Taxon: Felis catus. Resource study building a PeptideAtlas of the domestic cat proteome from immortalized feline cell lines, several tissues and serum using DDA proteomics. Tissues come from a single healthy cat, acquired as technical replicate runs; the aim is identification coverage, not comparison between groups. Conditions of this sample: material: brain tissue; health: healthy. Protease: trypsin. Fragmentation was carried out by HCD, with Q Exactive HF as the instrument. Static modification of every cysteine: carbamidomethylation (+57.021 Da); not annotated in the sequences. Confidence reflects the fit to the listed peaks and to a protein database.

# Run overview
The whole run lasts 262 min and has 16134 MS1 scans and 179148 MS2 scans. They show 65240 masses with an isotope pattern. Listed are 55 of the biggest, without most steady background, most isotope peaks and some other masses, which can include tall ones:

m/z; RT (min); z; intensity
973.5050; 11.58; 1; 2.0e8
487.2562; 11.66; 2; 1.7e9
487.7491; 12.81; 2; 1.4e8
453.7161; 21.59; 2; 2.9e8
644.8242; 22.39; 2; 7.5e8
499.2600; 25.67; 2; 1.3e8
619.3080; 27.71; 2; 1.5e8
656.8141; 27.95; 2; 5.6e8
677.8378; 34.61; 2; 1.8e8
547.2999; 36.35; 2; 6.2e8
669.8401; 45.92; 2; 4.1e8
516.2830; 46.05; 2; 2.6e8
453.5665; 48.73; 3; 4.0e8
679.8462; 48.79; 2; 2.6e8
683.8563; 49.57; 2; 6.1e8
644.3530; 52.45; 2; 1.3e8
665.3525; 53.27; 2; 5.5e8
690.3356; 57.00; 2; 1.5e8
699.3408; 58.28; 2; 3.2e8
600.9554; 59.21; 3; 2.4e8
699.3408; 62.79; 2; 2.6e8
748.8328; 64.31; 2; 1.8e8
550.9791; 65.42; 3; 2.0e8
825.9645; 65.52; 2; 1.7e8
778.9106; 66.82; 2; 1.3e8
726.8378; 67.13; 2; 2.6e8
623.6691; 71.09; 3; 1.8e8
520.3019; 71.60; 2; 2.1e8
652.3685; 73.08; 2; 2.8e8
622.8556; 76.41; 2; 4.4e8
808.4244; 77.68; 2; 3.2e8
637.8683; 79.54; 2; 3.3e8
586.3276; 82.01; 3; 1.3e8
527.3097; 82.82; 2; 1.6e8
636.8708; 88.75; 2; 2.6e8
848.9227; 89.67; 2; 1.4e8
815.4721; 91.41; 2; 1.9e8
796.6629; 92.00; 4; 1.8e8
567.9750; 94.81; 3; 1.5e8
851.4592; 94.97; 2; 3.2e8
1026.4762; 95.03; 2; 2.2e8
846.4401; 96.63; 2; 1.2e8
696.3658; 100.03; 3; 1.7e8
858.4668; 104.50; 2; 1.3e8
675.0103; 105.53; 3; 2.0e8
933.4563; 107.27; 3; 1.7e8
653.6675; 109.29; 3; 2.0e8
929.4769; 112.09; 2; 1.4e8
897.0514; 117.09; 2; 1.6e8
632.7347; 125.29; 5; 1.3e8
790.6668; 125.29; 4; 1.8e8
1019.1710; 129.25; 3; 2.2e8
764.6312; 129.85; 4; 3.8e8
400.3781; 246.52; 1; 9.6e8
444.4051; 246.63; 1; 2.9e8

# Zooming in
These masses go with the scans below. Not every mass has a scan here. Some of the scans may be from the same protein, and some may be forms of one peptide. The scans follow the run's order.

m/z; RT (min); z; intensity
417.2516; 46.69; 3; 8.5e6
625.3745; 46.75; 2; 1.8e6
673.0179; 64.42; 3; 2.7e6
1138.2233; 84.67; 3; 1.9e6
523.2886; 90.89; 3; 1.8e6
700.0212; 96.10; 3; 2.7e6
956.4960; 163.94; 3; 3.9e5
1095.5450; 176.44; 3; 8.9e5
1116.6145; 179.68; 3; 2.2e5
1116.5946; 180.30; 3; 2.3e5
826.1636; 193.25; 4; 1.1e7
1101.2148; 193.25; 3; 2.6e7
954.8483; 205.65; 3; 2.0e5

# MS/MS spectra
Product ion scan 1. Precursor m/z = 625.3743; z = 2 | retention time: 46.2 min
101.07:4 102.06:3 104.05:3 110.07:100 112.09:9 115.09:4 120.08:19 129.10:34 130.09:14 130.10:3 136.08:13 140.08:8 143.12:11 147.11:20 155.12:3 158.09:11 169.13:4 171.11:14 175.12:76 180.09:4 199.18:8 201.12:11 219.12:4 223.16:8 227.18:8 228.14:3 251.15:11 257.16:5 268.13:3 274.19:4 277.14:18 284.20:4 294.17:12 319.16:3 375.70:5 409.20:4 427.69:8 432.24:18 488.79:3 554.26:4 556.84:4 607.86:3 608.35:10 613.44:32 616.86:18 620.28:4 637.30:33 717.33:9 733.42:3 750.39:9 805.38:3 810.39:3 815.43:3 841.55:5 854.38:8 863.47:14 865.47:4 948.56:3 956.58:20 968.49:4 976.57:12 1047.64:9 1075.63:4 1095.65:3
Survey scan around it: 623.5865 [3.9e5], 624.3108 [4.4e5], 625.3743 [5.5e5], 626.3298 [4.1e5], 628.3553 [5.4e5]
Labelled peaks: 175.12 -> y1 +R | 274.19 -> y2 +V | 613.44 -> y5 +ILI | 841.55 -> y7 +ID | 956.58 -> y8 +D | 556.84 -> y9++ +R | 294.17 -> b2 +HR | 409.20 -> b3 +D | 637.30 -> b5 +ID | 319.16 -> b5++ | 750.39 -> b6 +I | 375.70 -> b6++ | 863.47 -> b7 +L | 432.24 -> b7++ | 976.57 -> b8 +I | 488.79 -> b8++ | 1075.63 -> b9 +V | 158.09 -> y1-NH3 | 257.16 -> y2-NH3 | 1095.65 -> y9-NH3 | 277.14 -> b2-NH3 | 620.28 -> b5-NH3 | 948.56 -> a8 | 1047.64 -> a9 | 616.86 -> prec-NH3++ | 199.18 -> IL-CO internal | 227.18 -> IL internal | 110.07 -> immonium H | 112.09 -> immonium R-NH3
Candidates: {"HRDIDILIVR": 0.99}
Protein: Isocitrate dehydrogenase [NAD] subunit, mitochondrial (IDH3G, A0ABI7VT04)

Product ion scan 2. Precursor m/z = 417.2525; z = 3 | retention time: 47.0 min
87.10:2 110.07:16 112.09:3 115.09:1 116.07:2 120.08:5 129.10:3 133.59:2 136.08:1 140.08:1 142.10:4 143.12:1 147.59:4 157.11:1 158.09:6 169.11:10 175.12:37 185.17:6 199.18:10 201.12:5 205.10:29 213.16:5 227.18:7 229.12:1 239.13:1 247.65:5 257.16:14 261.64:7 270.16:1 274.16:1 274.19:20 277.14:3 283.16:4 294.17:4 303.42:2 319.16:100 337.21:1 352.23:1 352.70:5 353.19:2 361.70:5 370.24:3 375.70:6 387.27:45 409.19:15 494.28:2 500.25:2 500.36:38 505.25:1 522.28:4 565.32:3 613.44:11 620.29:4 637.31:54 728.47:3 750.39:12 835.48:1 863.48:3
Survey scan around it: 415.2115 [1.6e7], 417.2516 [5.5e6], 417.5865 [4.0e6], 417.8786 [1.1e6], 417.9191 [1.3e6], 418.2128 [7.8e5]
Same neutral mass as scan 1, at another charge. The peaks in common include that scan's b5, b5++, b6, b6++, b7, y1, y2 and y5.
Labelled peaks: 175.12 -> y1 +R | 274.19 -> y2 +V | 387.27 -> y3 +I | 500.36 -> y4 +L | 613.44 -> y5 +I | 728.47 -> y6 +D | 294.17 -> b2 +HR | 147.59 -> b2++ | 409.19 -> b3 +D | 205.10 -> b3++ | 522.28 -> b4 +I | 261.64 -> b4++ | 637.31 -> b5 +D | 319.16 -> b5++ | 750.39 -> b6 +I | 375.70 -> b6++ | 863.48 -> b7 +L | 157.11 -> y1-H2O | 158.09 -> y1-NH3 | 257.16 -> y2-NH3 | 370.24 -> y3-NH3 | 277.14 -> b2-NH3 | 505.25 -> b4-NH3 | 620.29 -> b5-NH3 | 835.48 -> a7 | 185.17 -> IV-CO internal | 199.18 -> IL-CO internal | 201.12 -> DI-CO internal | 213.16 -> IV internal | 227.18 -> IL internal | 229.12 -> DI internal | 110.07 -> immonium H | 112.09 -> immonium R-NH3
Candidates: {"HRDIDILIVR": 0.99}
Protein: Isocitrate dehydrogenase [NAD] subunit, mitochondrial (IDH3G, A0ABI7VT04)

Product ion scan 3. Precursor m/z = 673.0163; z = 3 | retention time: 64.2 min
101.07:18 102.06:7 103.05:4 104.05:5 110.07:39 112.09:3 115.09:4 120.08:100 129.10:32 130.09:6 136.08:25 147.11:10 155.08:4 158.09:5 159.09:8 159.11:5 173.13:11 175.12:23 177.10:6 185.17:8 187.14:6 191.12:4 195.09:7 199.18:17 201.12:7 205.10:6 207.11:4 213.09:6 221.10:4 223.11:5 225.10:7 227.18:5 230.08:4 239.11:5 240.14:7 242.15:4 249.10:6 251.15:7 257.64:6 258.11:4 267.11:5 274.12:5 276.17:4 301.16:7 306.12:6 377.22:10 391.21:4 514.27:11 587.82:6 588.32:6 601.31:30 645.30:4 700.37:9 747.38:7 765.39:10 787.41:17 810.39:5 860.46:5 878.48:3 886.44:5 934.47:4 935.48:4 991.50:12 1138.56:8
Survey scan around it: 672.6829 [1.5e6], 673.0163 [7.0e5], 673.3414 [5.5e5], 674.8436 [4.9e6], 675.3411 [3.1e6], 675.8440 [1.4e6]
Labelled peaks: 175.12 -> y1 +R | 276.17 -> y2 +T | 377.22 -> y3 +T | 514.27 -> y4 +H | 257.64 -> y4++ | 601.31 -> y5 +S | 301.16 -> y5++ | 700.37 -> y6 +V | 787.41 -> y7 +S | 934.47 -> y8 +F | 991.50 -> y9 +G | 1138.56 -> y10 +F | 227.18 -> b2 +LL | 765.39 -> b7 | 878.48 -> b8 +I | 158.09 -> y1-NH3 | 886.44 -> y16-H2O++ | 747.38 -> b7-H2O | 860.46 -> b8-H2O | 199.18 -> a2 | 173.13 -> SI-CO internal | 177.10 -> FG-CO internal | 201.12 -> SI internal | 205.10 -> FG internal | 221.10 -> HT-H2O internal | 225.10 -> SH internal | 239.11 -> HT internal | 242.15 -> LQ internal | 249.10 -> EH-H2O internal | 258.11 -> QE internal | 267.11 -> EH internal | 101.07 -> immonium Q | 102.06 -> immonium E | 110.07 -> immonium H | 112.09 -> immonium R-NH3 | 120.08 -> immonium F | 935.48 -> y8 isotope
Candidates: {"LLQEHGSIFGFSVSHTTR isolated at M+1": 0.90}
Protein: guanylate kinase (GUK1, A0ABI7ZRL9)

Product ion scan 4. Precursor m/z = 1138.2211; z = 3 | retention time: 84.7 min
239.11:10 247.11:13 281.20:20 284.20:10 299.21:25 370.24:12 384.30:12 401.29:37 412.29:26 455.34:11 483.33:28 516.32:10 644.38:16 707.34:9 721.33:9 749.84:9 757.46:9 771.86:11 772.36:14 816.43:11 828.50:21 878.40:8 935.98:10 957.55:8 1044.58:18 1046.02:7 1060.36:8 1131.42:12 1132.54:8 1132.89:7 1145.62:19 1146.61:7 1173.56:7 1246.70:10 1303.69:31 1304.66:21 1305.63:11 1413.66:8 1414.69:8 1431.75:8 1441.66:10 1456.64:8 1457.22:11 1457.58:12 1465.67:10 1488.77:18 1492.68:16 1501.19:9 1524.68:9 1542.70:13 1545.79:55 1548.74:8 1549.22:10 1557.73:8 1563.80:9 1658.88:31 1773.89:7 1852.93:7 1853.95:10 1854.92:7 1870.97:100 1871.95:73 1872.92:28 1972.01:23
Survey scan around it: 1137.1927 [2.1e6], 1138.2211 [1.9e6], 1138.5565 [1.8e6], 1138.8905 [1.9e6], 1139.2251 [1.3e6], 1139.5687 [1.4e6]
Labelled peaks: 401.29 -> y3 +IIR | 516.32 -> y4 +D | 644.38 -> y5 +Q | 757.46 -> y6 +I | 828.50 -> y7 +A | 957.55 -> y8 +E | 1044.58 -> y9 +S | 1145.62 -> y10 +T | 1303.69 -> y12 +GT | 1431.75 -> y13 +Q | 1488.77 -> y14 +G | 1545.79 -> y15 +G | 1658.88 -> y16 +I | 1773.89 -> y17 +D | 1870.97 -> y18 +P | 935.98 -> y18++ | 1972.01 -> y19 +T | 1465.67 -> y27++ | 1501.19 -> y28++ +A | 1557.73 -> y29++ +L | 299.21 -> b3 +KAV | 412.29 -> b4 +L | 483.33 -> b5 +A | 816.43 -> b8 +SMD | 1173.56 -> b11 +NEN | 1441.66 -> b13 +MH | 721.33 -> b13++ | 1542.70 -> b14 +T | 771.86 -> b14++ | 1852.93 -> y18-H2O | 1853.95 -> y18-NH3 | 1046.02 -> y20-H2O++ | 1413.66 -> y26-NH3++ | 1492.68 -> y28-NH3++ | 1548.74 -> y29-H2O++ | 1549.22 -> y29-NH3++ | 281.20 -> b3-H2O | 1524.68 -> b14-H2O | 455.34 -> a5 | 1132.54 -> prec-NH3+++ | 239.11 -> HT internal | 284.20 -> AVL internal | 772.36 -> b14++ isotope
Candidates: {"KAVLASMDNENMHTPDIGGQGTTSEAIQDIIR": 0.99}
Protein: Isocitrate dehydrogenase [NAD] subunit, mitochondrial (IDH3G, A0ABI7VT04)

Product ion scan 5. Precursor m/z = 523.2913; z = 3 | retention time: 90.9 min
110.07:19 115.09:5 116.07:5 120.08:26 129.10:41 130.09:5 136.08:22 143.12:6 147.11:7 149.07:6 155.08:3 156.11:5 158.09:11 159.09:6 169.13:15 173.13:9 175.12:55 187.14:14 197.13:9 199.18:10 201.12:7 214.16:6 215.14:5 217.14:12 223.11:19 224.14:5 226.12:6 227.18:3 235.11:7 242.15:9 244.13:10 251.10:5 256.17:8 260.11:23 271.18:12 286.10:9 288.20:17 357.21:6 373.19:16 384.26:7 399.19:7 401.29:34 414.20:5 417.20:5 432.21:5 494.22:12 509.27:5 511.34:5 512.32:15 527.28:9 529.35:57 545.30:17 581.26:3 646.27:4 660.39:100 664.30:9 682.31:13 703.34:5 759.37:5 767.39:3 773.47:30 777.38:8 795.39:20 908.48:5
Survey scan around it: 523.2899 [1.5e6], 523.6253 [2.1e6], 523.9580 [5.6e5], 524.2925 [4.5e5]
Labelled peaks: 175.12 -> y1 +R | 288.20 -> y2 +L | 401.29 -> y3 +L | 529.35 -> y4 +Q | 660.39 -> y5 +M | 773.47 -> y6 +I | 251.10 -> b2 +SY | 494.22 -> b4 +KD | 581.26 -> b5 +S | 682.31 -> b6 +T | 795.39 -> b7 +L | 908.48 -> b8 +I | 158.09 -> y1-NH3 | 271.18 -> y2-NH3 | 384.26 -> y3-NH3 | 511.34 -> y4-H2O | 512.32 -> y4-NH3 | 664.30 -> b6-H2O | 777.38 -> b7-H2O | 223.11 -> a2 | 767.39 -> a7 | 187.14 -> TL-CO internal | 197.13 -> TL-H2O internal | 199.18 -> LI-CO internal | 214.16 -> QL-CO internal | 215.14 -> TL internal | 227.18 -> LI internal | 242.15 -> QL internal | 244.13 -> KD internal | 260.11 -> MQ internal | 373.19 -> IMQ internal | 417.20 -> DSTL internal | 432.21 -> KDST internal | 136.08 -> immonium Y
Candidates: {"SYKDSTLIMQLLR": 0.99}
Protein: 14-3-3 domain-containing protein (YWHAG, A0ABI7WEA2)

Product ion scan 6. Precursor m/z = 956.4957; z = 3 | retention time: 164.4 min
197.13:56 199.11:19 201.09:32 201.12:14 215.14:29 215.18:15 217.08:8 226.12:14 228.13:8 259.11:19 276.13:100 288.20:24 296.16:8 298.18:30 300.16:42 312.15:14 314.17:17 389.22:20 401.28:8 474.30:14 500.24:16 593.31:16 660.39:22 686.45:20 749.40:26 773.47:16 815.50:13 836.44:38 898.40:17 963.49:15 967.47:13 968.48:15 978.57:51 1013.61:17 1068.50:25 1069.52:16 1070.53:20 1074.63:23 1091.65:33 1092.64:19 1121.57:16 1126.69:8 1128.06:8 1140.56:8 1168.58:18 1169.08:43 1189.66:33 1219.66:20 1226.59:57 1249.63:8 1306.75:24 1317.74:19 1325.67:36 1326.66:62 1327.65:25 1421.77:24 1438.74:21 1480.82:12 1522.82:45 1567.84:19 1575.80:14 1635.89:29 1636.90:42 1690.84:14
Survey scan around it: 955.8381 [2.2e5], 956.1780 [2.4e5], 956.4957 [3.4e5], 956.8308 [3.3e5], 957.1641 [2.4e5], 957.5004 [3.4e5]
Against scan 5, this peptide measures about 1299.61 Da heavier. Shared peaks include that scan's y2, y3, y5 and y6.
Labelled peaks: 288.20 -> y2 +LR | 401.28 -> y3 +L | 660.39 -> y5 +MQ | 773.47 -> y6 +I | 1074.63 -> y9 +STL | 1189.66 -> y10 +D | 1317.74 -> y11 +K | 1480.82 -> y12 +Y | 1567.84 -> y13 +S | 963.49 -> y16++ +NED | 1070.53 -> y18++ +TL | 1128.06 -> y19++ +D | 300.16 -> b3 +DAI | 500.24 -> b5 +AE
Candidates: {"DAIAELDTLNEDSYKDSTLIMQLLR": 0.99}
Protein: 14-3-3 domain-containing protein (YWHAG, A0ABI7WEA2)

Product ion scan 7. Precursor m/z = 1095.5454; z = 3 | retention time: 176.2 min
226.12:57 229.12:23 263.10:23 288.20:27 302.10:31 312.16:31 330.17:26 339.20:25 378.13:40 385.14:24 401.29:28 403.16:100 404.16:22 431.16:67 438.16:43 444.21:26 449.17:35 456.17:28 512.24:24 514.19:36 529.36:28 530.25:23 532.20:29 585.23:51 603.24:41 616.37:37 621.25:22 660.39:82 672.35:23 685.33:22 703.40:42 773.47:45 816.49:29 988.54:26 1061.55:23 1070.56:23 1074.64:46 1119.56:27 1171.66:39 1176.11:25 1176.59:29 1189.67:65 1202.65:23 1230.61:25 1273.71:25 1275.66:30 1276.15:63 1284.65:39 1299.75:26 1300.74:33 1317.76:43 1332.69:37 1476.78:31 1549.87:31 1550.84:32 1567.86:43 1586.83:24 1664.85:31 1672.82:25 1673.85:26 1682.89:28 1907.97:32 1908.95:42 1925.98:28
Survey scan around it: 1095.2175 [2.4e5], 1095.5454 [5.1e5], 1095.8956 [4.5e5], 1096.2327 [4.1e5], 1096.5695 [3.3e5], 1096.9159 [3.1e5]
Labelled peaks: none made
Candidates: no confident match

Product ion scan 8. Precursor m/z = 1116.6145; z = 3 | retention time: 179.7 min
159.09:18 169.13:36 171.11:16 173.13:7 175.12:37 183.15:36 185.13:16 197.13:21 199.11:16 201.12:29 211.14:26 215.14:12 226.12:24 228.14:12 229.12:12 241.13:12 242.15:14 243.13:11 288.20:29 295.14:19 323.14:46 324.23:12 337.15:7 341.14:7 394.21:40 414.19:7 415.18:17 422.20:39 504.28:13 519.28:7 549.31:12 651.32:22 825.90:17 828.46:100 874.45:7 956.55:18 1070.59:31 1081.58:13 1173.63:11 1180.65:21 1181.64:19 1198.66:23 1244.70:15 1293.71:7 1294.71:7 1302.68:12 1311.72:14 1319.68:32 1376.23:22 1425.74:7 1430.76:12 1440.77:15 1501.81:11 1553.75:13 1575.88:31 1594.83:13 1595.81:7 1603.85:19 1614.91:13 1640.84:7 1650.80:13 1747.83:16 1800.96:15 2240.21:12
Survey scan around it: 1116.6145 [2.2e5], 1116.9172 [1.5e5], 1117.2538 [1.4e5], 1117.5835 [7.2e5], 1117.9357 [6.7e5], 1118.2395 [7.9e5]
Labelled peaks: 175.12 -> y1 +R | 288.20 -> y2 +I | 504.28 -> y4 +SE | 828.46 -> y7 +PLN | 956.55 -> y8 +K | 1070.59 -> y9 +N | 1198.66 -> y10 +Q | 1311.72 -> y11 +L | 1440.77 -> y12 +E | 1640.84 -> y14 +AE | 323.14 -> b3 +(-17.03)-QNP | 422.20 -> b4 +V | 1081.58 -> b11 | 1180.65 -> b12 +V | 1293.71 -> b13 +L | 1594.83 -> b16 +ADD | 1181.64 -> y10-NH3 | 1294.71 -> y11-NH3 | 295.14 -> a3 | 394.21 -> a4 | 242.15 -> AAV internal | 324.23 -> PIL internal | 415.18 -> LADD internal
Candidates: {"(-17.03)-QNPVPILHGAAVLADDLAEELQNKPLNSEIR": 0.99}
Protein: MAGUK p55 subfamily member 7 (MPP7, A0ABI7Y4E1)

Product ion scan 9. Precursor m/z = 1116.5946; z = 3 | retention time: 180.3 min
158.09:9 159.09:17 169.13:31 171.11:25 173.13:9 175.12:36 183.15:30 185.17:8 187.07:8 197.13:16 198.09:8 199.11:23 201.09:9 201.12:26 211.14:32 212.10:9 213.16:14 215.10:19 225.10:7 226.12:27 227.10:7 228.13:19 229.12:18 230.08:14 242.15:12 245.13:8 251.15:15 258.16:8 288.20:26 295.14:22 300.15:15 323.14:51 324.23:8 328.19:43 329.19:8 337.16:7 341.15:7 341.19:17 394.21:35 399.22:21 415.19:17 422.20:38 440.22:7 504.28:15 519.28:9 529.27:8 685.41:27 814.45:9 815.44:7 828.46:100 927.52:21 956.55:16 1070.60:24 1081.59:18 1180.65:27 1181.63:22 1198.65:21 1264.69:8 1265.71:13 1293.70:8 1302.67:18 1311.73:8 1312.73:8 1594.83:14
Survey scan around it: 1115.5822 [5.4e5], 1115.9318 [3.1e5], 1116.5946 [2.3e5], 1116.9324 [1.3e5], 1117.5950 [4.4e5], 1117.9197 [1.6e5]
Same precursor as scan 8. The peaks in common include that scan's y1, y2, y4, y7, y8, y9, y10 and y11.
Labelled peaks: 175.12 -> y1 +R | 288.20 -> y2 +I | 504.28 -> y4 +SE | 828.46 -> y7 +PLN | 956.55 -> y8 +K | 1070.60 -> y9 +N | 1198.65 -> y10 +Q | 1311.73 -> y11 +L | 323.14 -> b3 +(-17.03)-QNP | 422.20 -> b4 +V | 1081.59 -> b11 | 1180.65 -> b12 +V | 1594.83 -> b16 | 158.09 -> y1-NH3 | 1181.63 -> y10-NH3 | 198.09 -> a2 | 295.14 -> a3 | 394.21 -> a4 | 242.15 -> AAV internal | 300.15 -> LAD internal | 324.23 -> PIL internal | 399.22 -> VLAD internal | 1312.73 -> y11 isotope
Candidates: {"(-17.03)-QNPVPILHGAAVLADDLAEELQNKPLNSEIR": 0.90}
Protein: MAGUK p55 subfamily member 7 (MPP7, A0ABI7Y4E1)

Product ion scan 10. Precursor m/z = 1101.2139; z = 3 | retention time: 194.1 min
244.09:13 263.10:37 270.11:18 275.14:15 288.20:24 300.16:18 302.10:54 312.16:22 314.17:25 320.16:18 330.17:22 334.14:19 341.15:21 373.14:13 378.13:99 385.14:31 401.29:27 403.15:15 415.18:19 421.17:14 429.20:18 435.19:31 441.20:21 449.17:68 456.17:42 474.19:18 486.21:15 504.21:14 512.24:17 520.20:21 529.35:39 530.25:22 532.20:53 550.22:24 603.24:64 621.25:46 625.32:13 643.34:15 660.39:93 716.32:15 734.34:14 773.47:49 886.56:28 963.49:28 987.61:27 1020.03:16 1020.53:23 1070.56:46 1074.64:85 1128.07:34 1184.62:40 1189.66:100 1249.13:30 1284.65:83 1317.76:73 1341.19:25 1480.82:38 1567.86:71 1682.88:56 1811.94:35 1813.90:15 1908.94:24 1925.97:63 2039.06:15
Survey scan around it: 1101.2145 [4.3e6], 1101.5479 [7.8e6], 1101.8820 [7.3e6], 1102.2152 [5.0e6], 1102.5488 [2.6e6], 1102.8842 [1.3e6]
Against scan 6, this peptide measures about 434.15 Da heavier. Shared peaks include scan 6's y9, y10, y11, y12, y13, y16++, y18++ and y19++.
Labelled peaks: 288.20 -> y2 +LR | 401.29 -> y3 +L | 529.35 -> y4 +Q | 660.39 -> y5 +M | 773.47 -> y6 +I | 886.56 -> y7 +L | 987.61 -> y8 +T | 1074.64 -> y9 +S | 1189.66 -> y10 +D | 1317.76 -> y11 +K | 1480.82 -> y12 +Y | 1567.86 -> y13 +S | 1682.88 -> y14 +D | 1811.94 -> y15 +E | 1925.97 -> y16 +N | 963.49 -> y16++ | 2039.06 -> y17 +L | 1020.03 -> y17++ | 1070.56 -> y18++ +T | 1128.07 -> y19++ +D | 1184.62 -> y20++ +L | 1249.13 -> y21++ +E | 1284.65 -> y22++ +A | 1341.19 -> y23++ +I | 320.16 -> b3 +TAF | 435.19 -> b4 +D | 550.22 -> b5 +D | 621.25 -> b6 +A | 734.34 -> b7 +I | 1908.94 -> y16-NH3 | 532.20 -> b5-H2O | 603.24 -> b6-H2O | 716.32 -> b7-H2O | 244.09 -> NE internal | 263.10 -> FD internal | 300.16 -> DAI internal | 302.10 -> DDA internal | 312.16 -> LDT-H2O internal | 314.17 -> IAE internal | 330.17 -> LDT internal | 334.14 -> AFD internal | 378.13 -> FDD internal | 415.18 -> DDAI internal | 429.20 -> AELD internal | 449.17 -> AFDD internal | 1020.53 -> y17++ isotope
Candidates: {"TAFDDAIAELDTLNEDSYKDSTLIMQLLR": 0.99}
Protein: 14-3-3 domain-containing protein (YWHAG, A0ABI7WEA2)

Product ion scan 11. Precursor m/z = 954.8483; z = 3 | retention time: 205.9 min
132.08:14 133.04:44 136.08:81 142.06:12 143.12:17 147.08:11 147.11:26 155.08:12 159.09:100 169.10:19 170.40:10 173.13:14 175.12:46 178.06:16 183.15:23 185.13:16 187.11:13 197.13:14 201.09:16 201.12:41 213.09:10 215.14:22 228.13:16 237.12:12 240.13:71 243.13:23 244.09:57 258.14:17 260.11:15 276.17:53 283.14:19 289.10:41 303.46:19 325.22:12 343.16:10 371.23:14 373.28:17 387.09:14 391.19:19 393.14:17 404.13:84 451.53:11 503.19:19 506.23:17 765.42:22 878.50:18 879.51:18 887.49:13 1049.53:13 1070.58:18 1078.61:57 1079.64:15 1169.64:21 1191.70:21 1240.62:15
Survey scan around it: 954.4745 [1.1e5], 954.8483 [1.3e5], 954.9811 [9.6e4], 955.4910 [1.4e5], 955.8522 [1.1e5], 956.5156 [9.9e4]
Labelled peaks: 147.11 -> y1 +K | 373.28 -> y3 +LI | 765.42 -> y6 +DNY | 878.50 -> y7 +L | 1078.61 -> y9 +SL | 1191.70 -> y10 +L | 258.14 -> b2 +EK | 371.23 -> b3 +I | 1070.58 -> b9 | 1169.64 -> b10 +V | 240.13 -> b2-H2O | 343.16 -> QDV internal | 404.13 -> CQD internal | 503.19 -> VCQD internal | 506.23 -> LDNY internal | 133.04 -> immonium C(cam) | 136.08 -> immonium Y | 879.51 -> y7 isotope
Candidates: {"EKIEKELEAVCQDVLSLLDNYLIK": 0.90}
Protein: 14-3-3 domain-containing protein (YWHAG, A0ABI7WEA2)

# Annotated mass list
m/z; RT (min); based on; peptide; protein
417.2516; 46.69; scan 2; HRDIDILIVR; IDH3G
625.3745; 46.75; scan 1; HRDIDILIVR; IDH3G
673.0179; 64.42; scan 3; LLQEHGSIFGFSVSHTTR isolated at M+1; GUK1
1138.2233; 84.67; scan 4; KAVLASMDNENMHTPDIGGQGTTSEAIQDIIR; IDH3G
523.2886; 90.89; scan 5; SYKDSTLIMQLLR; YWHAG
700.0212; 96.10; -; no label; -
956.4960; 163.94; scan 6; DAIAELDTLNEDSYKDSTLIMQLLR; YWHAG
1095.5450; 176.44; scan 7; no label; -
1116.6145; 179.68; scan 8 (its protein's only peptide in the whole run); (-17.03)-QNPVPILHGAAVLADDLAEELQNKPLNSEIR; MPP7 (rests on one peptide)
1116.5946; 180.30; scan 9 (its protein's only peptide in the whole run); (-17.03)-QNPVPILHGAAVLADDLAEELQNKPLNSEIR; MPP7 (rests on one peptide)
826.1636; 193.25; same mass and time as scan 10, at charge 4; TAFDDAIAELDTLNEDSYKDSTLIMQLLR; YWHAG
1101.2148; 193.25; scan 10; TAFDDAIAELDTLNEDSYKDSTLIMQLLR; YWHAG
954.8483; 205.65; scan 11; EKIEKELEAVCQDVLSLLDNYLIK; YWHAG

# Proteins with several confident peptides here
- Scans 1, 2 and 4: 2 peptides of Isocitrate dehydrogenase [NAD] subunit, mitochondrial (IDH3G, A0ABI7VT04). These scans cover residues 156-165 and 348-379 of its 391 residues.
- Scans 5, 6, 10 and 11: 4 peptides of 14-3-3 domain-containing protein (YWHAG, A0ABI7WEA2). These scans cover residues 87-110 and 199-227 of its 251 residues.